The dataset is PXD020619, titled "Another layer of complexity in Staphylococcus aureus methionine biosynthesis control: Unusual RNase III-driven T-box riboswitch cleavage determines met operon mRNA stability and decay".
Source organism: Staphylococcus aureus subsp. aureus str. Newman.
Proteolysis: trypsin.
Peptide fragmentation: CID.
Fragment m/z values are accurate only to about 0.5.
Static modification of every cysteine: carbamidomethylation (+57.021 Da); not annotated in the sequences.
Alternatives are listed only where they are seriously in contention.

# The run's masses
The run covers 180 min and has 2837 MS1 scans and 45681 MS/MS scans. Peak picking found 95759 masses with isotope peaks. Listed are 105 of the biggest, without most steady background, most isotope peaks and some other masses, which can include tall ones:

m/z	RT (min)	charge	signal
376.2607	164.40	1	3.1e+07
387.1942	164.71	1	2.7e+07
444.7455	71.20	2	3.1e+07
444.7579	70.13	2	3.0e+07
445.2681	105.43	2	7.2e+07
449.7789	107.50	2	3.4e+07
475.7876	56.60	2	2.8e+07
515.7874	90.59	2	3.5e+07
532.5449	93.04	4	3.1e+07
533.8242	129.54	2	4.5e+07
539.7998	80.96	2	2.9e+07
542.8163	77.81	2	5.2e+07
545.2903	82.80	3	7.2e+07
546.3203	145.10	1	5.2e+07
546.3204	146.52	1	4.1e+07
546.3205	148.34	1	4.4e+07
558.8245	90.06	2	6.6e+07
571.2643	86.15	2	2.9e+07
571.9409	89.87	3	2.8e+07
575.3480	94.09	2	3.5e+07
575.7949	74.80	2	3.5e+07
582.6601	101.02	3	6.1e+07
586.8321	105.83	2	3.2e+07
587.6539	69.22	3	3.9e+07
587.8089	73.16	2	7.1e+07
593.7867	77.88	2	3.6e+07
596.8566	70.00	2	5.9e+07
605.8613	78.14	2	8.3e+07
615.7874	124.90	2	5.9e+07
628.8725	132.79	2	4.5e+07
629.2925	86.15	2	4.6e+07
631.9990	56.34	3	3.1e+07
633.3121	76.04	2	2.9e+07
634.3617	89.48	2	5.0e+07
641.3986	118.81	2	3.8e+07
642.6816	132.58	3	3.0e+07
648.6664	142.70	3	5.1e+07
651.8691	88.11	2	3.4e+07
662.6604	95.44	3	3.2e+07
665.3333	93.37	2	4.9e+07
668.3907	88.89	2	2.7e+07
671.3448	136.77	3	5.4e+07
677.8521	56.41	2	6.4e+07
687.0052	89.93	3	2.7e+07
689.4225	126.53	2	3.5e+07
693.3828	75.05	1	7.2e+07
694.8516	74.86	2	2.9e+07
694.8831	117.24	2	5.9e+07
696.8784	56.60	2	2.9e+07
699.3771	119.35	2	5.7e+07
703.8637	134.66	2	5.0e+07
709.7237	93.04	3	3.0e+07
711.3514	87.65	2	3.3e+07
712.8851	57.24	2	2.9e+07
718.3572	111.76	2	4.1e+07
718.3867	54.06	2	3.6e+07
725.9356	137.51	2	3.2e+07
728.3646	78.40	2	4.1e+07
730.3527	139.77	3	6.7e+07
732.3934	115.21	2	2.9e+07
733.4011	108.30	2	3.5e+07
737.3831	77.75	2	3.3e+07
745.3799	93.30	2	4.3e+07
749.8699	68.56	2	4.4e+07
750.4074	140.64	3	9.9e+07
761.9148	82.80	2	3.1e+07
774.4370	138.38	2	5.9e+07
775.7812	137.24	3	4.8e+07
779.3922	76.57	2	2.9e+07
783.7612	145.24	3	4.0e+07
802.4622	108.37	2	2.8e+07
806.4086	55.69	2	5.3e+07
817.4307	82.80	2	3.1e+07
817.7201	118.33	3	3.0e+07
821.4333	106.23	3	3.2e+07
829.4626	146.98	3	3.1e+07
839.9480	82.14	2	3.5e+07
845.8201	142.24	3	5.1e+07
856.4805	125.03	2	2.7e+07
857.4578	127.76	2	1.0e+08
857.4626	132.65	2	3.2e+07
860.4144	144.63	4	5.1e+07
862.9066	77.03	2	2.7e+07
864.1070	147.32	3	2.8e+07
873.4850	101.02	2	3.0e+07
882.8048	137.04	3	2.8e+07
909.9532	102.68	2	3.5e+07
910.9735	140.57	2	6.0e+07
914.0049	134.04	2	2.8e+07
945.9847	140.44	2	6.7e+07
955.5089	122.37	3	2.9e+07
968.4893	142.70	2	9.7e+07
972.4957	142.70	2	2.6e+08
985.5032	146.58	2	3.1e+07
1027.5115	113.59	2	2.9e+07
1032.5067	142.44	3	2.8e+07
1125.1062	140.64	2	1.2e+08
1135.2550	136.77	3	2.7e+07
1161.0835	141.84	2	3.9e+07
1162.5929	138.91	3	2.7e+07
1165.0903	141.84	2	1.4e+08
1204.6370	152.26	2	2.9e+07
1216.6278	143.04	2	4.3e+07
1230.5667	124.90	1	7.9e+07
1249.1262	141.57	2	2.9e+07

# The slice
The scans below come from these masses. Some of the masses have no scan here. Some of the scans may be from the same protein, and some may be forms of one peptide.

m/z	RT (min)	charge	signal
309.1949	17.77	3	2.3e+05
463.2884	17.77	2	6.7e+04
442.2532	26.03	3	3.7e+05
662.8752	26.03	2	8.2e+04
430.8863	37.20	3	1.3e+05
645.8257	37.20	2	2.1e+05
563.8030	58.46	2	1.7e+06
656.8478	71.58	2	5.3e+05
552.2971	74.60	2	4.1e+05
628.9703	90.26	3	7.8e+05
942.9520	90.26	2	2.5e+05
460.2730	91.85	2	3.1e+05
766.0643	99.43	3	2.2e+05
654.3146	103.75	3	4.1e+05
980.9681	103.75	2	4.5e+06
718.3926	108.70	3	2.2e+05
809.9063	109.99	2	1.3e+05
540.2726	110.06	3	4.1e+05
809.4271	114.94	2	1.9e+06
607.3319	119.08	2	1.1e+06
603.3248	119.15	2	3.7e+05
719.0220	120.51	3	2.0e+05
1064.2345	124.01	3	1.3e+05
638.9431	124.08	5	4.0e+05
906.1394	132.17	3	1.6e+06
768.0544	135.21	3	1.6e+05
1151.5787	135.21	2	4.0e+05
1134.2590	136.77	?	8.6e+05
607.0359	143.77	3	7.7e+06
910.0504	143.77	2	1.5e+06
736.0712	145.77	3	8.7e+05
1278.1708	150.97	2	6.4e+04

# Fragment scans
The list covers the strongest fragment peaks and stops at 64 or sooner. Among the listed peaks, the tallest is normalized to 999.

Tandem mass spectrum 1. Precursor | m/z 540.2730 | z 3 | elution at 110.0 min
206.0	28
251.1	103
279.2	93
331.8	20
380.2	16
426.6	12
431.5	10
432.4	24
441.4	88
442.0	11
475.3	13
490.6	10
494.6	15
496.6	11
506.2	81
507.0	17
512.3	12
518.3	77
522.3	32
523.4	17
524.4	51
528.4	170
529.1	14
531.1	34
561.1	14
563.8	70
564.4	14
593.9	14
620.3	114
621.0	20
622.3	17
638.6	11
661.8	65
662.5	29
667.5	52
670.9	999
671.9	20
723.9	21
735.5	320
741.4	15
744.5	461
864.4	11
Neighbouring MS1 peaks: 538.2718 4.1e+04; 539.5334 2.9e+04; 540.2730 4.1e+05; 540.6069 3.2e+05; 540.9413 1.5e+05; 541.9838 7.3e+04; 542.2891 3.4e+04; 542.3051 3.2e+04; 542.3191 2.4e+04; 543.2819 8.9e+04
Assigned peaks: y6^2 (331.8), y9^2 (506.2), y10^2 (563.8), y11^2 (620.3), y12^2 (670.9), y13^2 (744.5), b2 (279.2), y12-18^2 (661.8), y13-18^2 (735.5), b13-18^2 (723.9), a2 (251.1)
Candidates:
  MFTIDFSDHTGLVK(+8)	high

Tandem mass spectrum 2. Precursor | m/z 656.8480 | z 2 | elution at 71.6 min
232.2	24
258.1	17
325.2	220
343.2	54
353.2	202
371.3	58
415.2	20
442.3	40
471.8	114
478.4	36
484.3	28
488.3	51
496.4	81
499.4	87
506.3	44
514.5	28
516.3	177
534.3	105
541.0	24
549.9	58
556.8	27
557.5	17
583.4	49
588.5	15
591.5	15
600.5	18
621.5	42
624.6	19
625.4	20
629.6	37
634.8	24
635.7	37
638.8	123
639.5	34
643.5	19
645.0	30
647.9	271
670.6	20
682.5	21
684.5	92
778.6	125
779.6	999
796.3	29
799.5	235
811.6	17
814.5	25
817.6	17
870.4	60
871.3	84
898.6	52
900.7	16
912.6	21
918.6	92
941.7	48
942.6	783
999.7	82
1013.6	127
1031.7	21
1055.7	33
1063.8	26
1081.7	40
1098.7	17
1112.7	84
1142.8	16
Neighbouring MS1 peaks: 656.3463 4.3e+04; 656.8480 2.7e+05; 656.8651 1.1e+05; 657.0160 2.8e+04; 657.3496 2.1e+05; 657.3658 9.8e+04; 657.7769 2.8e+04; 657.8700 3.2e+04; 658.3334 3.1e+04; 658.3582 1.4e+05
Assigned peaks: y4 (484.3), y5 (583.4), y6 (682.5), y7 (779.6), y8 (942.6), y8^2 (471.8), y9 (1055.7), y10 (1112.7), y10^2 (556.8), b4 (371.3), b5 (534.3), b4-18 (353.2), b5-18 (516.3), a5 (506.3), p-18^2 (647.9)
Candidates:
  EAGIYPVVEAEK(+8)	high

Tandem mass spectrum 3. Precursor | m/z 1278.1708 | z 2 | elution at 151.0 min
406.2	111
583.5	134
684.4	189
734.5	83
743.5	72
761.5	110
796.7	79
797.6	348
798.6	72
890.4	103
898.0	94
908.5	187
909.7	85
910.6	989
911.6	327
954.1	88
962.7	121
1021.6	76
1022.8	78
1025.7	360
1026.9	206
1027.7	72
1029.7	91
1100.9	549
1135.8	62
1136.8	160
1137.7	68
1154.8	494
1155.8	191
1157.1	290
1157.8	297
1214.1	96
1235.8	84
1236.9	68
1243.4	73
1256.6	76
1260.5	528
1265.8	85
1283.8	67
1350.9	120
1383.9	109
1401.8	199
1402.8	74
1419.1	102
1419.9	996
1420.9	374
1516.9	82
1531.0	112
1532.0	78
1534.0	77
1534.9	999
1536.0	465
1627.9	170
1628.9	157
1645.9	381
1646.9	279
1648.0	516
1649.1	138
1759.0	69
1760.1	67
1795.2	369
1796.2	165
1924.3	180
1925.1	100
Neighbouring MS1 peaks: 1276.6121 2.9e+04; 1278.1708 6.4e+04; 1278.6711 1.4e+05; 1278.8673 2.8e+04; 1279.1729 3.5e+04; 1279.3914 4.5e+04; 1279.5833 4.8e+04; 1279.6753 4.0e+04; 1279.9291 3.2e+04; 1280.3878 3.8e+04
Assigned peaks: y5 (583.5), y6 (684.4), y7 (797.6), y8 (910.6), y9 (1025.7), y10 (1154.8), y11 (1283.8), y12 (1419.9), y13 (1534.9), y14 (1648.0), y15 (1795.2), y15^2 (898.0), y16 (1924.3), y16^2 (962.7), y18^2 (1100.9), y19^2 (1157.1), y20^2 (1214.1), b6 (761.5), b7 (908.5), b8 (1021.6), b11 (1401.8), b13 (1645.9), b14 (1759.0), y11-18 (1265.8), y13-18 (1516.9), b6-18 (743.5), b7-18 (890.4), b11-18 (1383.9), b13-18 (1627.9), y10-18 or b9 (1136.8), y7 iso1 (798.6), y8 iso1 (911.6), y9 iso1 (1026.9), y10 iso1 (1155.8), b11 iso1 (1402.8), y12 iso1 (1420.9), y13 iso1 (1536.0), b13 iso1 (1646.9), y14 iso1 (1649.1), b14 iso1 (1760.1), y15 iso1 (1796.2), y16 iso1 (1925.1)
Candidates:
  EILFEEFIDK(+8)EEDILTGIIDR(+10)	high

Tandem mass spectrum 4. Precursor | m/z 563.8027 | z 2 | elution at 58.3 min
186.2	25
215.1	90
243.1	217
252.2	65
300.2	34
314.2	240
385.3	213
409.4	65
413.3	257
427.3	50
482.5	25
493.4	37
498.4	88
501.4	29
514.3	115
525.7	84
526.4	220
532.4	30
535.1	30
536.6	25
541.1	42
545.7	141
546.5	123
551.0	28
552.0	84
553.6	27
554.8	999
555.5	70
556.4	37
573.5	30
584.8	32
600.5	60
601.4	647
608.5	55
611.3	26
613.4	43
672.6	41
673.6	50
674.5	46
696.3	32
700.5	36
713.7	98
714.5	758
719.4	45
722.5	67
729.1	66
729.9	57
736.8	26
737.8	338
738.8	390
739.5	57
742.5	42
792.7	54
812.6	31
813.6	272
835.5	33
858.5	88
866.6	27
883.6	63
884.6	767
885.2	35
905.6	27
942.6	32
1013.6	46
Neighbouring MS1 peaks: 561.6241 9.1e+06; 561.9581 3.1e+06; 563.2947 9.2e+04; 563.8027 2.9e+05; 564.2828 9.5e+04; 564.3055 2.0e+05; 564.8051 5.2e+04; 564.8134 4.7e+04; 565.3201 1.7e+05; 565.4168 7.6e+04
Assigned peaks: y3 (385.3), y4 (514.3), y5 (601.4), y6 (714.5), y8 (884.6), y9 (1013.6), b2 (243.1), b4 (413.3), b5 (526.4), b6 (613.4), b7 (742.5), b9 (942.6), y8-18 (866.6), a2 (215.1), y2 or b3 (314.2), a5 or y9-18^2 (498.4), y7 or b8 (813.6), p-18^2 (554.8)
Candidates:
  IEAVLSEAER(+10)	high

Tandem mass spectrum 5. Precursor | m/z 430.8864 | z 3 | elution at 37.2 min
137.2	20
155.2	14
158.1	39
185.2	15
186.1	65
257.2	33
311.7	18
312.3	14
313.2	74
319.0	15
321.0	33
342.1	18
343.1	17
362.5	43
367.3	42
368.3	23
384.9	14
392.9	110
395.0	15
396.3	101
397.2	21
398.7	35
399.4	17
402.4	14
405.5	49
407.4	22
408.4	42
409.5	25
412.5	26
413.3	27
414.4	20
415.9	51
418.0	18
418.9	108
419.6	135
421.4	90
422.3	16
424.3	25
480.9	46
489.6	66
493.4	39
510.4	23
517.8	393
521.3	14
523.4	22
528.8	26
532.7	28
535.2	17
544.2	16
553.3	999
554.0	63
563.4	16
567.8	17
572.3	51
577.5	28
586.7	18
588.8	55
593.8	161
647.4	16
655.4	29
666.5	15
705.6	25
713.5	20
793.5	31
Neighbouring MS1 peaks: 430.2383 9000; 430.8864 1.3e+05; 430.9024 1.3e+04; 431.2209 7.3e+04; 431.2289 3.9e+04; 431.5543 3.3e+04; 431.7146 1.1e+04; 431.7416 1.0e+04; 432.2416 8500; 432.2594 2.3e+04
Assigned peaks: y2 (313.2), y9^2 (517.8), y10^2 (553.3), y11^2 (588.8), y11^3 (392.9), b2 (186.1), b3 (257.2), a2 (158.1)
Candidates:
  NAAGEIIHGDQR(+10)	high

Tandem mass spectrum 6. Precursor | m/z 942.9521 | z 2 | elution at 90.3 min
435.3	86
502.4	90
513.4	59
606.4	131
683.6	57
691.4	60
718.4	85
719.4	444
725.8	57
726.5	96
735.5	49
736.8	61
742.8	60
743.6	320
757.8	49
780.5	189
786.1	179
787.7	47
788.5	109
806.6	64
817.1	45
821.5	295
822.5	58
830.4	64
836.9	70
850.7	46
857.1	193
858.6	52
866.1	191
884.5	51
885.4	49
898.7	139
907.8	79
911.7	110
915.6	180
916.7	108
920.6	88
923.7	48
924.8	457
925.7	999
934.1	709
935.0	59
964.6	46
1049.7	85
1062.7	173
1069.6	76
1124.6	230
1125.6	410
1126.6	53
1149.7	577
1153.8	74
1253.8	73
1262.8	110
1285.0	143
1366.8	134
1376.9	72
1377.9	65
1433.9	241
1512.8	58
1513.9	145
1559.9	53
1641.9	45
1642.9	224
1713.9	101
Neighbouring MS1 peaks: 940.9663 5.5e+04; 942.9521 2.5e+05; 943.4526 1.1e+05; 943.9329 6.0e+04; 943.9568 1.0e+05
Assigned peaks: y4 (502.4), y6 (743.6), y7 (858.6), y8 (915.6), y9 (1062.7), y10 (1149.7), y11 (1262.8), y12 (1376.9), y13 (1433.9), y14^2 (786.1), y15^2 (850.7), b16^2 (866.1), y6-17 (726.5), y8-17 (898.7), b4-17 (435.3), b6-17 (606.4), b7-18 (718.4), b7-17 (719.4), b8-17 (806.6), b11-18 (1124.6), b11-17 (1125.6), b12-17 (1253.8), b13-17 (1366.8), b14-18 (1512.8), b14-17 (1513.9), b15-18 (1641.9), b15-17 (1642.9), b16-17 (1713.9), p-18^2 (934.1), y8 iso1 (916.7), b11-17 iso1 (1126.6), y12 iso1 (1377.9)
Candidates:
  QGEHGNISFGDQLFEAK(+8)	high

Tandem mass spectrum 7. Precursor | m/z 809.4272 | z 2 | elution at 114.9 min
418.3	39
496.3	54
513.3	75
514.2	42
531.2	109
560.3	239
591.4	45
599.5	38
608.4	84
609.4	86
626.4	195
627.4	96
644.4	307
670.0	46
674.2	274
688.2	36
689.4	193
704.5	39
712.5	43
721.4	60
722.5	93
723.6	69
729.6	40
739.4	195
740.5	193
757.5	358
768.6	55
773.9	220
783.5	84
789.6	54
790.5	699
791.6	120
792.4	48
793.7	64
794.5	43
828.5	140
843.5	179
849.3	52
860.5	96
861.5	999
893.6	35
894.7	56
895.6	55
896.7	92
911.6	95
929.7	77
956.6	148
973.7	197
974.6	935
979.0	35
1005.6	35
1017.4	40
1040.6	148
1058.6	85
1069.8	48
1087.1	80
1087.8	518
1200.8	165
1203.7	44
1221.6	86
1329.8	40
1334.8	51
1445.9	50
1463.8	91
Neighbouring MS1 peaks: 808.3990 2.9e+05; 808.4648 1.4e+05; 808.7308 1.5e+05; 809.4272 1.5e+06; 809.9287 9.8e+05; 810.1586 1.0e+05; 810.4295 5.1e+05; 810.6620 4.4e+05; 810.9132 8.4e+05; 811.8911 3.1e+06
Assigned peaks: y4 (560.3), y5 (689.4), y6 (790.5), y7 (861.5), y8 (974.6), y9 (1087.8), y10 (1200.8), y11 (1329.8), y12^2 (722.5), b4 (418.3), b5 (531.2), b6 (644.4), b7 (757.5), b8 (828.5), b9 (929.7), b10 (1058.6), b11 (1221.6), b12 (1334.8), b13 (1463.8), y7-18 (843.5), y8-18 (956.6), y9-18 (1069.8), b5-18 (513.3), b6-18 (626.4), b7-18 (739.4), b9-18 (911.6), b10-18 (1040.6), b11-18 (1203.7), y6 iso1 (791.6)
Candidates:
  SSNELLLATEYLEK(+8)	high

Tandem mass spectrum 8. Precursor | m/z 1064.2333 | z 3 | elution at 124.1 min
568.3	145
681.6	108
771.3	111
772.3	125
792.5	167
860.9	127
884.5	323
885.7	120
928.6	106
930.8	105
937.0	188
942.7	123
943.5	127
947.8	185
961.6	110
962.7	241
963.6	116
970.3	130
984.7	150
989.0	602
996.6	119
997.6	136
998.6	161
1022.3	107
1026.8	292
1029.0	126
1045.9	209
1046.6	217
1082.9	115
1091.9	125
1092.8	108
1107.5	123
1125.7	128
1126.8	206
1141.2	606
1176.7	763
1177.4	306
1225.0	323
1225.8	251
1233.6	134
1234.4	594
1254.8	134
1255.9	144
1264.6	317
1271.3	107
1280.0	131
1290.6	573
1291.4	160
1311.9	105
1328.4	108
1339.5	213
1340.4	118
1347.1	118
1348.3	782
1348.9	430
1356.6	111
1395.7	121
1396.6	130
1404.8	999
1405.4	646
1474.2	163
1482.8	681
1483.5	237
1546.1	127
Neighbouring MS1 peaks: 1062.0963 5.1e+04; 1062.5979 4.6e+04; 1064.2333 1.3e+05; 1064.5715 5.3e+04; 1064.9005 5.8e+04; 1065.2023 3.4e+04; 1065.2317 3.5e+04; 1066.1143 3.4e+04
Assigned peaks: y11 (1311.9), y19^2 (1141.2), y20^2 (1176.7), y21^2 (1234.4), y22^2 (1290.6), y23^2 (1348.3), y24^2 (1404.8), y24^3 (937.0), y26^2 (1482.8), b18^2 (997.6)
Candidates:
  IIGVLDIDAPITDR(+10)FDDNDK(+8)EHLEAIVK(+8)	fairly high

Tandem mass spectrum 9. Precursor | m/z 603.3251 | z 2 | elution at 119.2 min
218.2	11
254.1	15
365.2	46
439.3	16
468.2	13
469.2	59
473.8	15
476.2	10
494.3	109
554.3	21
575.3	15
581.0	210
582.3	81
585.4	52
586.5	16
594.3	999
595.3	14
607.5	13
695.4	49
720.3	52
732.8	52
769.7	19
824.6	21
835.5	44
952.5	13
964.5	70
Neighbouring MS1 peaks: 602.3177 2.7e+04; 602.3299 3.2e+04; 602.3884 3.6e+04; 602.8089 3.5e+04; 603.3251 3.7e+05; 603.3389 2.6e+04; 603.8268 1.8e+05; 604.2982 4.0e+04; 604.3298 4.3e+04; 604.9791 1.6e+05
Assigned peaks: y2 (218.2), y3 (365.2), y4 (494.3), y6 (720.3), y7 (835.5), y8 (964.5), b4-18 (468.2), b4-17 (469.2), b5-17 (582.3), b6-17 (695.4), p-18^2 (594.3)
Candidates:
  QIEDLLEFAK	high

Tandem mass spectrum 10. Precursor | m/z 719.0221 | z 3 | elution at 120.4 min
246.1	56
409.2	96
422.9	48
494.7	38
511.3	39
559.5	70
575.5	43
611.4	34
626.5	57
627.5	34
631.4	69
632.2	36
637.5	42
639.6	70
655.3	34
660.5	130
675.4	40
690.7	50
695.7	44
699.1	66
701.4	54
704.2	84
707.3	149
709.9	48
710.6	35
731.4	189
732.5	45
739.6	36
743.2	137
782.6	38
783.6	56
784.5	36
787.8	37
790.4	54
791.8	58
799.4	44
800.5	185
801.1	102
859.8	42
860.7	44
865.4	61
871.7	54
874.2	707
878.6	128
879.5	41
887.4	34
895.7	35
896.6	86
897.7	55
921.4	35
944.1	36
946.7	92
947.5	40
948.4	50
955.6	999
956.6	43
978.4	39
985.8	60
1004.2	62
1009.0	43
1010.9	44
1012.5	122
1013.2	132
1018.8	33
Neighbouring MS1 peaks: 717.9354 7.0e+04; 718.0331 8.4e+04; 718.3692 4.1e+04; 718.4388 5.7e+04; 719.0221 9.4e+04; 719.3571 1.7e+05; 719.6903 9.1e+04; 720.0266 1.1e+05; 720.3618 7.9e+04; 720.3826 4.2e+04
Assigned peaks: y4 (559.5), y5 (660.5), y6 (731.4), y7 (878.6), y12^2 (743.2), y13^2 (800.5), y14^2 (874.2), y15^2 (955.6), y16^2 (1012.5), b2 (246.1), b3 (409.2), b7 (921.4), y15-18^2 (946.7), b11-18^2 (704.2), y6 iso1 (732.5), y7 iso1 (879.5)
Candidates:
  MNYFDNK(+8)IDQFATYLQK(+8)	high

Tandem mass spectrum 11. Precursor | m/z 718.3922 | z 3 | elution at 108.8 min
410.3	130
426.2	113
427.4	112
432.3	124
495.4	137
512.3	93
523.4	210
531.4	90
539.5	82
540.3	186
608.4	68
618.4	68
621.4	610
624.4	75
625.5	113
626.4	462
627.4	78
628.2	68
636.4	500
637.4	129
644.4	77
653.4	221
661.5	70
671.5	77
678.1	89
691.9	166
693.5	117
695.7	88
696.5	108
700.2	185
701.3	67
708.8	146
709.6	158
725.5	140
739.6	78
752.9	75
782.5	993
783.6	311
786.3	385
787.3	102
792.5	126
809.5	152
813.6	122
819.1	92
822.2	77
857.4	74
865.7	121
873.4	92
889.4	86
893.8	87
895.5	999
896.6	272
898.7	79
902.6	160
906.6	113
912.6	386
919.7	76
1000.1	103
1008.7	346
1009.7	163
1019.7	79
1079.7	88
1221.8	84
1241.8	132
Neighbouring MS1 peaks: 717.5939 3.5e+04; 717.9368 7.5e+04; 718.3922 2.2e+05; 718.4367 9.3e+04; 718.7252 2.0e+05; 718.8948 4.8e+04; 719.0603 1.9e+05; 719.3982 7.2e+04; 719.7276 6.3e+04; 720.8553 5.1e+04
Assigned peaks: y6 (624.4), y7 (739.6), y8 (902.6), y11 (1241.8), y11^2 (621.4), b6 (813.6), b7 (912.6), b10^2 (626.4), b17^2 (1000.1), b3-17 (410.3), b7-17 (895.5), b7-17 iso1 (896.6)
Candidates:
  R(+10)LFEQEVPEIYDGTVIVK(+8)	high

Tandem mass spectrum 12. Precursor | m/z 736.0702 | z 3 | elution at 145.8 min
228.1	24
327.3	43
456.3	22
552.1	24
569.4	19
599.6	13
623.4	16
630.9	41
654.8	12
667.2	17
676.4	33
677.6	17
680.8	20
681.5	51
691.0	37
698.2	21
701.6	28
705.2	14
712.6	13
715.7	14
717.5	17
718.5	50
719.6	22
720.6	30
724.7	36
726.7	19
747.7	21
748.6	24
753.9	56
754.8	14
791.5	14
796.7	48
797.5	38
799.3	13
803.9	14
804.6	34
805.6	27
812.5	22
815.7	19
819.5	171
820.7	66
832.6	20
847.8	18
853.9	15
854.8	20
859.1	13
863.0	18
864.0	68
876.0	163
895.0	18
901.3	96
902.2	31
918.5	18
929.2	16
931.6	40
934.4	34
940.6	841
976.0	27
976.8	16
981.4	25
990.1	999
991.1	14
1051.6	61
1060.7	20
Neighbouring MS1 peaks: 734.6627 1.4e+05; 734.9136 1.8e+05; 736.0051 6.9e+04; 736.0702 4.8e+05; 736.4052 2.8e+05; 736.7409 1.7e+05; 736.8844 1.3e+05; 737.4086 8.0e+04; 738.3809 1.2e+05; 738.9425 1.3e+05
Assigned peaks: y6 (718.5), y9 (1060.7), y12^2 (681.5), y14^2 (819.5), y15^2 (876.0), y16^2 (940.6), y17^2 (990.1), b2 (228.1), b3 (327.3), b4 (456.3), y6 iso1 (719.6)
Candidates:
  NLVEIYLTSIIDNLHNAQK(+8)	high

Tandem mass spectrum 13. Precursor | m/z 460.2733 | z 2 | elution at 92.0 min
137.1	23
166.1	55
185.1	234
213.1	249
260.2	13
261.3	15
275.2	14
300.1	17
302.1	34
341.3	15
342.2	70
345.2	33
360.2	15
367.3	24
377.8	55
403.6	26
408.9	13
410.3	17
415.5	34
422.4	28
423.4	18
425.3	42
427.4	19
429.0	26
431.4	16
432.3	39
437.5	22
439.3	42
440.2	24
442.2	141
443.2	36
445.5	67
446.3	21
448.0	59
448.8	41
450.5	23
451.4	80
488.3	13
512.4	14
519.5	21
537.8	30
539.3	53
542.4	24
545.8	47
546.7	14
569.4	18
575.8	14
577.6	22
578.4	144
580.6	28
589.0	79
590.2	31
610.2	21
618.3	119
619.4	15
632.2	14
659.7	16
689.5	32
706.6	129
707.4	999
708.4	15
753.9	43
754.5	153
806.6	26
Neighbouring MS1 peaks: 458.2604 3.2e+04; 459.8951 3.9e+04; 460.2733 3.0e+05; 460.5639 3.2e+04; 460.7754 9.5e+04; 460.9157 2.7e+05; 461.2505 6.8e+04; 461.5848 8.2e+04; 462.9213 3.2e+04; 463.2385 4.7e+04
Assigned peaks: y1 (166.1), y2 (302.1), y4 (578.4), y5 (707.4), b2 (213.1), b3 (342.2), b5 (618.3), b6 (754.5), a2 (185.1), b5 iso1 (619.4), y5 iso1 (708.4)
Candidates:
  LVELYK(+8)F	high

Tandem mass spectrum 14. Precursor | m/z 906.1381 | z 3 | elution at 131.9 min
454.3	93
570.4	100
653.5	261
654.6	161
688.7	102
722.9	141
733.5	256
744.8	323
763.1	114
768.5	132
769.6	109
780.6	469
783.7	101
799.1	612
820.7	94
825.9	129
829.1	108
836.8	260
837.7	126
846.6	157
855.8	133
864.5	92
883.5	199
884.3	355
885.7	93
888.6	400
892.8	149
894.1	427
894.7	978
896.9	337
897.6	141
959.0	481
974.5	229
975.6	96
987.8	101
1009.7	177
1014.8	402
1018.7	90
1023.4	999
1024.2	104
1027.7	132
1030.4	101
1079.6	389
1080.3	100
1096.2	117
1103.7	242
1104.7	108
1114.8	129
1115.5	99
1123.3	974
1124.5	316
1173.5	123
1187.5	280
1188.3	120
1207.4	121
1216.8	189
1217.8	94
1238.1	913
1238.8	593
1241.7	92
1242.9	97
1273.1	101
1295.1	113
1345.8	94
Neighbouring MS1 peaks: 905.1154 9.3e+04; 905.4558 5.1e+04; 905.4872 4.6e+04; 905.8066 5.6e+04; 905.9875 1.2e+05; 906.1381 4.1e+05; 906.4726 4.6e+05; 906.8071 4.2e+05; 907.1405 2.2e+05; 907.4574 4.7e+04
Assigned peaks: y6 (653.5), y7 (768.5), y9 (1009.7), y13^2 (744.8), y14^2 (780.6), y17^2 (959.0), y18^2 (1023.4), y19^2 (1079.6), y20^2 (1123.3), y22^2 (1238.1), y23^2 (1295.1), b4-18 (454.3), b8-18 (897.6)
Candidates:
  QLTESLQDELANNK(+8)DLQDALNSIK(+8)	high

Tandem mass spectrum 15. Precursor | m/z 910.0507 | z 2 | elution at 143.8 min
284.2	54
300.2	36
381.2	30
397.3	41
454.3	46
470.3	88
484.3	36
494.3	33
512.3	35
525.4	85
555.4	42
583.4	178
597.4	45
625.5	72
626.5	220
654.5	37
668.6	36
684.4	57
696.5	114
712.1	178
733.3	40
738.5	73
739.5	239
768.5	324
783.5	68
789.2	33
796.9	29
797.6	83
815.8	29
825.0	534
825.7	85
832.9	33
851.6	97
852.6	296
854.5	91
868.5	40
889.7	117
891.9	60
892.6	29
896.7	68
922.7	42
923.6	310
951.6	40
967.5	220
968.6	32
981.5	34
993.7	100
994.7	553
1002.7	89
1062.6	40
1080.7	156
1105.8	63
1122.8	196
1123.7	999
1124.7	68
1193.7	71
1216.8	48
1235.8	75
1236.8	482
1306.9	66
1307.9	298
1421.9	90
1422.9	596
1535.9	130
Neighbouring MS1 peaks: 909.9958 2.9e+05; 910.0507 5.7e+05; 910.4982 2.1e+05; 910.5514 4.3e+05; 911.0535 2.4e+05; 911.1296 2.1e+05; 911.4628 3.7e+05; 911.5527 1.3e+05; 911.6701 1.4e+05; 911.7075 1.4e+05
Assigned peaks: y3 (454.3), y4 (525.4), y5 (626.5), y6 (739.5), y7 (852.6), y8 (923.6), y9 (994.7), y10 (1123.7), y11 (1236.8), y12 (1307.9), y12^2 (654.5), y13 (1422.9), y13^2 (712.1), y14 (1535.9), y14^2 (768.5), y15^2 (825.0), b3 (284.2), b4 (397.3), b5 (512.3), b6 (583.4), b7 (696.5), b9 (896.7), b10 (967.5), b11 (1080.7), b12 (1193.7), y10-18 (1105.8), b5-18 (494.3), b11-18 (1062.6), a5 (484.3), a6 (555.4), a7 (668.6), a8 (797.6), a9 (868.5), b10 iso1 (968.6), y10 iso1 (1124.7)
Candidates:
  AVLIDAIEAALITAYK(+8)K(+8)	high

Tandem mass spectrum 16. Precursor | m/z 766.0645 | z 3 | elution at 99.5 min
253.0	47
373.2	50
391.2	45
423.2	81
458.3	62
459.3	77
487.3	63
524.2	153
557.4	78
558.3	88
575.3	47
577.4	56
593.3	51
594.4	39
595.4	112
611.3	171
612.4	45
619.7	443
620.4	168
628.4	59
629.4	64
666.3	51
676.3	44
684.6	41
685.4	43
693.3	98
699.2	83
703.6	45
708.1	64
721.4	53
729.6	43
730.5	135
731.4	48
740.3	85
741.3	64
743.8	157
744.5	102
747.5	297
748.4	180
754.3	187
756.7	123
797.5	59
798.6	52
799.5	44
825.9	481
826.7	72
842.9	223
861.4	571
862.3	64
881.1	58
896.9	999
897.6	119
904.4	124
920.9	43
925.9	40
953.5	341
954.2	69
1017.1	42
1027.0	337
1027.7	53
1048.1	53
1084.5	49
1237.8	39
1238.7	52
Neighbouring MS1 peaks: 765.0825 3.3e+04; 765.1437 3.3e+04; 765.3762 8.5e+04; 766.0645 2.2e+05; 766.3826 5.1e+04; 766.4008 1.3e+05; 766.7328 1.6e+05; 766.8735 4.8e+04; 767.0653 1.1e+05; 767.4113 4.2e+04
Assigned peaks: y6 (730.5), y11 (1237.8), y11^2 (619.7), y14^2 (797.5), y15^2 (825.9), y16^2 (861.4), y17^2 (896.9), y18^2 (953.5), y19^2 (1027.0), b3 (391.2), b5 (575.3), b3-18 (373.2), b5-18 (557.4), b5-17 (558.3), b6-18 (628.4), b6-17 (629.4), y6 iso1 (731.4)
Candidates:
  QDFIAAGLNEGEANK(+8)YEAIVK(+8)	high

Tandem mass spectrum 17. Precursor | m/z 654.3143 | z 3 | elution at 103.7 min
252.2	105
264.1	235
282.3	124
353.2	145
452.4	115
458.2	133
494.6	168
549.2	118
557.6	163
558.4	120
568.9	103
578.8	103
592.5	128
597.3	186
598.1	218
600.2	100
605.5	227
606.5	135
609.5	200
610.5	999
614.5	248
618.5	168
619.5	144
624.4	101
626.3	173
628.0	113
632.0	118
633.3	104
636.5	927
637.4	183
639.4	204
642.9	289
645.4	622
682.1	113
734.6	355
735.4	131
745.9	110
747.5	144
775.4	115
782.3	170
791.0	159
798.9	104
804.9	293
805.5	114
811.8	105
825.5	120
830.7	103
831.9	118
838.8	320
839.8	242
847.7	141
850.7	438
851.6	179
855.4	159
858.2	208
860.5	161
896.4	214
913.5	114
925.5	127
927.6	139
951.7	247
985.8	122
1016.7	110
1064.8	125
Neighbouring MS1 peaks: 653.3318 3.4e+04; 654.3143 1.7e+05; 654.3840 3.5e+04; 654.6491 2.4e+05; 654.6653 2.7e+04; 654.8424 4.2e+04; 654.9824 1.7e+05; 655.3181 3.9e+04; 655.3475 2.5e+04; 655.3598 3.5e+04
Assigned peaks: y2 (252.2), y3 (353.2), y4 (452.4), y7 (825.5), b10^2 (568.9), b11^2 (633.3), b14^2 (804.9), b15^2 (855.4)
Candidates:
  NPAYEIGDIYEEDVTPK(+8)	fairly high

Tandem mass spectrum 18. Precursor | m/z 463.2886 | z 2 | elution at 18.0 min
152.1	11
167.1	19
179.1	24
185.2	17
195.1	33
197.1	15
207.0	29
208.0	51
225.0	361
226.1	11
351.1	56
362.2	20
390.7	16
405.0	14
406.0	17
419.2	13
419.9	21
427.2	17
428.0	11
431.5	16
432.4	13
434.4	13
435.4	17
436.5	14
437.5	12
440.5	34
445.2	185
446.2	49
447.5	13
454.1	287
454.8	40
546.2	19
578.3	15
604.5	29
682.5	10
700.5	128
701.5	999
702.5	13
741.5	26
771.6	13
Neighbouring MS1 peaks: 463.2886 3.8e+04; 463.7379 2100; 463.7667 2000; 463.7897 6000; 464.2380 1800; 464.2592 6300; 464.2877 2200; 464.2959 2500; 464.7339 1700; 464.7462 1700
Assigned peaks: y5 (604.5), y6 (701.5), y7^2 (419.9), b2 (225.0), b7 (741.5), b2-18 (207.0), p-18^2 (454.1), y6 iso1 (702.5)
Candidates:
  SHPGLLK(+8)R(+10)	high

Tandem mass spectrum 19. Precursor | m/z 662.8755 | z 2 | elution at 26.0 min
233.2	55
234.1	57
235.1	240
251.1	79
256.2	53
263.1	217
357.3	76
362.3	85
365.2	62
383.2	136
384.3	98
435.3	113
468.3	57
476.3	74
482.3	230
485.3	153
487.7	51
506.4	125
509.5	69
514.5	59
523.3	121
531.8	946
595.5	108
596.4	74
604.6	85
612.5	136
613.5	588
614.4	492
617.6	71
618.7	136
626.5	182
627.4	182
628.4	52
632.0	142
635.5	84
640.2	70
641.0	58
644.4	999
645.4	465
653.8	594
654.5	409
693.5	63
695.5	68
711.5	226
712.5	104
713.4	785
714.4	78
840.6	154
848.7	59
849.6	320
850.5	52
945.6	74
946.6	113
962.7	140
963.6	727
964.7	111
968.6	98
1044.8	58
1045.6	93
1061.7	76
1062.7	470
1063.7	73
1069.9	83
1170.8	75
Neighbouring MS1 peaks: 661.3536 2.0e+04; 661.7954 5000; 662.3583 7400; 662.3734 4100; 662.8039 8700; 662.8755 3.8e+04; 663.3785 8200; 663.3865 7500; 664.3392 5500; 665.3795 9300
Assigned peaks: y2 (256.2), y3 (357.3), y4 (485.3), y5 (614.4), y6 (713.4), y7 (849.6), y8 (963.6), y8^2 (482.3), y9 (1062.7), y9^2 (531.8), y10^2 (613.5), b2 (263.1), b3 (362.3), b4 (476.3), b5 (612.5), b6 (711.5), b7 (840.6), b8 (968.6), b10 (1170.8), y4-17 (468.3), y6-18 (695.5), y8-18 (945.6), y8-17 (946.6), y9-18 (1044.8), y9-17 (1045.6), y10-18^2 (604.6), b5-17 (595.5), b6-18 (693.5), a2 (235.1), p-18^2 (653.8), b6 iso1 (712.5), y6 iso1 (714.4), y7 iso1 (850.5), y8 iso1 (964.7), y9 iso1 (1063.7)
Candidates:
  VYVNK(+8)VEQTTK(+8)	high

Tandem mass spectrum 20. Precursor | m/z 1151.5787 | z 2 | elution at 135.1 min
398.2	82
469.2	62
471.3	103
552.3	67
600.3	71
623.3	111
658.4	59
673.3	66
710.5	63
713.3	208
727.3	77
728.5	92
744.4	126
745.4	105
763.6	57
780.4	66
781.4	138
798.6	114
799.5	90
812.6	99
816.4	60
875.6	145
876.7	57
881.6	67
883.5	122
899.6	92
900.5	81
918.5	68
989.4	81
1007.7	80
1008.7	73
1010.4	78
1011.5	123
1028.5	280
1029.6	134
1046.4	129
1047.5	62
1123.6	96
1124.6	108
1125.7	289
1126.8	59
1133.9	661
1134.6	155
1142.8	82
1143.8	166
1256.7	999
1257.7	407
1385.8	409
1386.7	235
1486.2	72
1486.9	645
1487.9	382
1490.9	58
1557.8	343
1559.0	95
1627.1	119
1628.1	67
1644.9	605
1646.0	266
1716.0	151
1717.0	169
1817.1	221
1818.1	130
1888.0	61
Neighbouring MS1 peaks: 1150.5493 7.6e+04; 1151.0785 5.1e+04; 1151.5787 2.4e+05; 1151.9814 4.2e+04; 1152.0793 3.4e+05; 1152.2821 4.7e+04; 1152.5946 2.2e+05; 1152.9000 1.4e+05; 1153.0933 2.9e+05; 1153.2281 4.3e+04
Assigned peaks: y5 (471.3), y6 (600.3), y7 (713.3), y8 (812.6), y9 (883.5), y11 (1143.8), y12 (1256.7), y13 (1385.8), y14 (1486.9), y14^2 (744.4), y15 (1557.8), y16 (1644.9), y17 (1716.0), y18 (1817.1), y19 (1888.0), b7 (658.4), b9 (816.4), b15 (1490.9), y11-18 (1125.7), b4-17 (398.2), b5-17 (469.2), b8-18 (727.3), b8-17 (728.5), b9-18 (798.6), b10-18 (899.6), b11-18 (1028.5), b11 or y10 (1046.4), p-18^2 (1142.8), y12 iso1 (1257.7), y13 iso1 (1386.7), y14 iso1 (1487.9), y15 iso1 (1559.0), y16 iso1 (1646.0), y17 iso1 (1717.0), y18 iso1 (1818.1)
Candidates:
  QSQAATASATELPYAVLEAMGGK(+8)	high

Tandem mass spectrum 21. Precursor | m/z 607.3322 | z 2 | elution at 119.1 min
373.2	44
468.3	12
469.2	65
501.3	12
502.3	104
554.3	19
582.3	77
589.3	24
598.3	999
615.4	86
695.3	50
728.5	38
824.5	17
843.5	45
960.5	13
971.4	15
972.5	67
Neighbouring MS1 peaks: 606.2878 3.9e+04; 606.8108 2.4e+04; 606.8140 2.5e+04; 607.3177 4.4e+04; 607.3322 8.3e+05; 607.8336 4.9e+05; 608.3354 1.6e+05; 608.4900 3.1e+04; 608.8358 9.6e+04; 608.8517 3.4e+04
Compared with scan 9, the neutral mass is about 8.01 Da heavier. Moved by the same mass: scan 9's y3 to 373.2, y4 to 502.3, y6 to 728.5, y7 to 843.5, y8 to 972.5.
Assigned peaks: y3 (373.2), y4 (502.3), y5 (615.4), y6 (728.5), y7 (843.5), y8 (972.5), b4-18 (468.3), b4-17 (469.2), b5-17 (582.3), b6-17 (695.3), b7-17 (824.5), p-18^2 (598.3)
Candidates:
  QIEDLLEFAK(+8)	high

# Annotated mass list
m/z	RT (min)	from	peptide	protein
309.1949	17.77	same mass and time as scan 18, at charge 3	SHPGLLK(+8)R(+10)	nusA
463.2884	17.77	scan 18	SHPGLLK(+8)R(+10)	nusA
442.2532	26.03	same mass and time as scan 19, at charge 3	VYVNK(+8)VEQTTK(+8)	nusA
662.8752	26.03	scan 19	VYVNK(+8)VEQTTK(+8)	nusA
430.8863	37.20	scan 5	NAAGEIIHGDQR(+10)	ptsG
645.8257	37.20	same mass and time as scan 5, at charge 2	NAAGEIIHGDQR(+10)	ptsG
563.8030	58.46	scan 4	IEAVLSEAER(+10)	nusA
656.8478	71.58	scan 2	EAGIYPVVEAEK(+8)	nusA
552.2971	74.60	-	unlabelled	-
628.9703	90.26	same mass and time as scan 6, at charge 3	QGEHGNISFGDQLFEAK(+8)	ptsG
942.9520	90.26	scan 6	QGEHGNISFGDQLFEAK(+8)	ptsG
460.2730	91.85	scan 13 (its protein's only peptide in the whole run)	LVELYK(+8)F	capI (rests on one peptide)
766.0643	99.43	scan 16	QDFIAAGLNEGEANK(+8)YEAIVK(+8)	esaA
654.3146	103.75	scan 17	NPAYEIGDIYEEDVTPK(+8)	nusA
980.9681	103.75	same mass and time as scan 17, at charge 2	NPAYEIGDIYEEDVTPK(+8)	nusA
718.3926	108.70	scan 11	R(+10)LFEQEVPEIYDGTVIVK(+8)	nusA
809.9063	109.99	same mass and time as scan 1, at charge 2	MFTIDFSDHTGLVK(+8)	ybeY
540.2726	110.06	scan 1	MFTIDFSDHTGLVK(+8)	ybeY
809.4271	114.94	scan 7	SSNELLLATEYLEK(+8)	nusA
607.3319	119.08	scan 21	QIEDLLEFAK(+8)	ybeY
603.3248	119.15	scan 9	QIEDLLEFAK	ybeY
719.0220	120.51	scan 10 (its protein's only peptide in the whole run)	MNYFDNK(+8)IDQFATYLQK(+8)	agrB (rests on one peptide)
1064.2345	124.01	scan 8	IIGVLDIDAPITDR(+10)FDDNDK(+8)EHLEAIVK(+8)	Uncharacterized protein (A0A0H3K914)
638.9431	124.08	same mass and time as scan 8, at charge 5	IIGVLDIDAPITDR(+10)FDDNDK(+8)EHLEAIVK(+8)	Uncharacterized protein (A0A0H3K914)
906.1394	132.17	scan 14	QLTESLQDELANNK(+8)DLQDALNSIK(+8)	esaA
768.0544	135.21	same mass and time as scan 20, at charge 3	QSQAATASATELPYAVLEAMGGK(+8)	ptsG
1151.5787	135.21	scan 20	QSQAATASATELPYAVLEAMGGK(+8)	ptsG
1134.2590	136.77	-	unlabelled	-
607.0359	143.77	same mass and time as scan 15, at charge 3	AVLIDAIEAALITAYK(+8)K(+8)	nusA
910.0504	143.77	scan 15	AVLIDAIEAALITAYK(+8)K(+8)	nusA
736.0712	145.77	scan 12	NLVEIYLTSIIDNLHNAQK(+8)	esaA
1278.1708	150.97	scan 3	EILFEEFIDK(+8)EEDILTGIIDR(+10)	nusA

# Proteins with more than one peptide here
- Scans 1, 9 and 21: 2 peptides of Endoribonuclease YbeY (ybeY, A6QHB3). These scans cover residues 1-14 and 20-29 of its 155 residues.
- Scans 2, 3, 4, 7, 11, 15, 17, 18 and 19: 9 peptides of Transcription termination/antitermination protein NusA (nusA, A0A0H3K8E2). These scans cover residues 2-15, 22-38, 85-101, 125-145, 158-167, 181-191, 200-224 and 346-357 of its 391 residues.
- Scans 5, 6 and 20: 3 peptides of PTS system glucose-specific EIICBA component (ptsG, A6QDH3). These scans cover residues 245-256, 416-438 and 665-681 of its 681 residues.
- Scans 12, 14 and 16: 3 peptides of Type VII secretion system accessory factor EsaA (esaA, P0C049). These scans cover residues 159-177, 344-367 and 402-422 of its 1009 residues.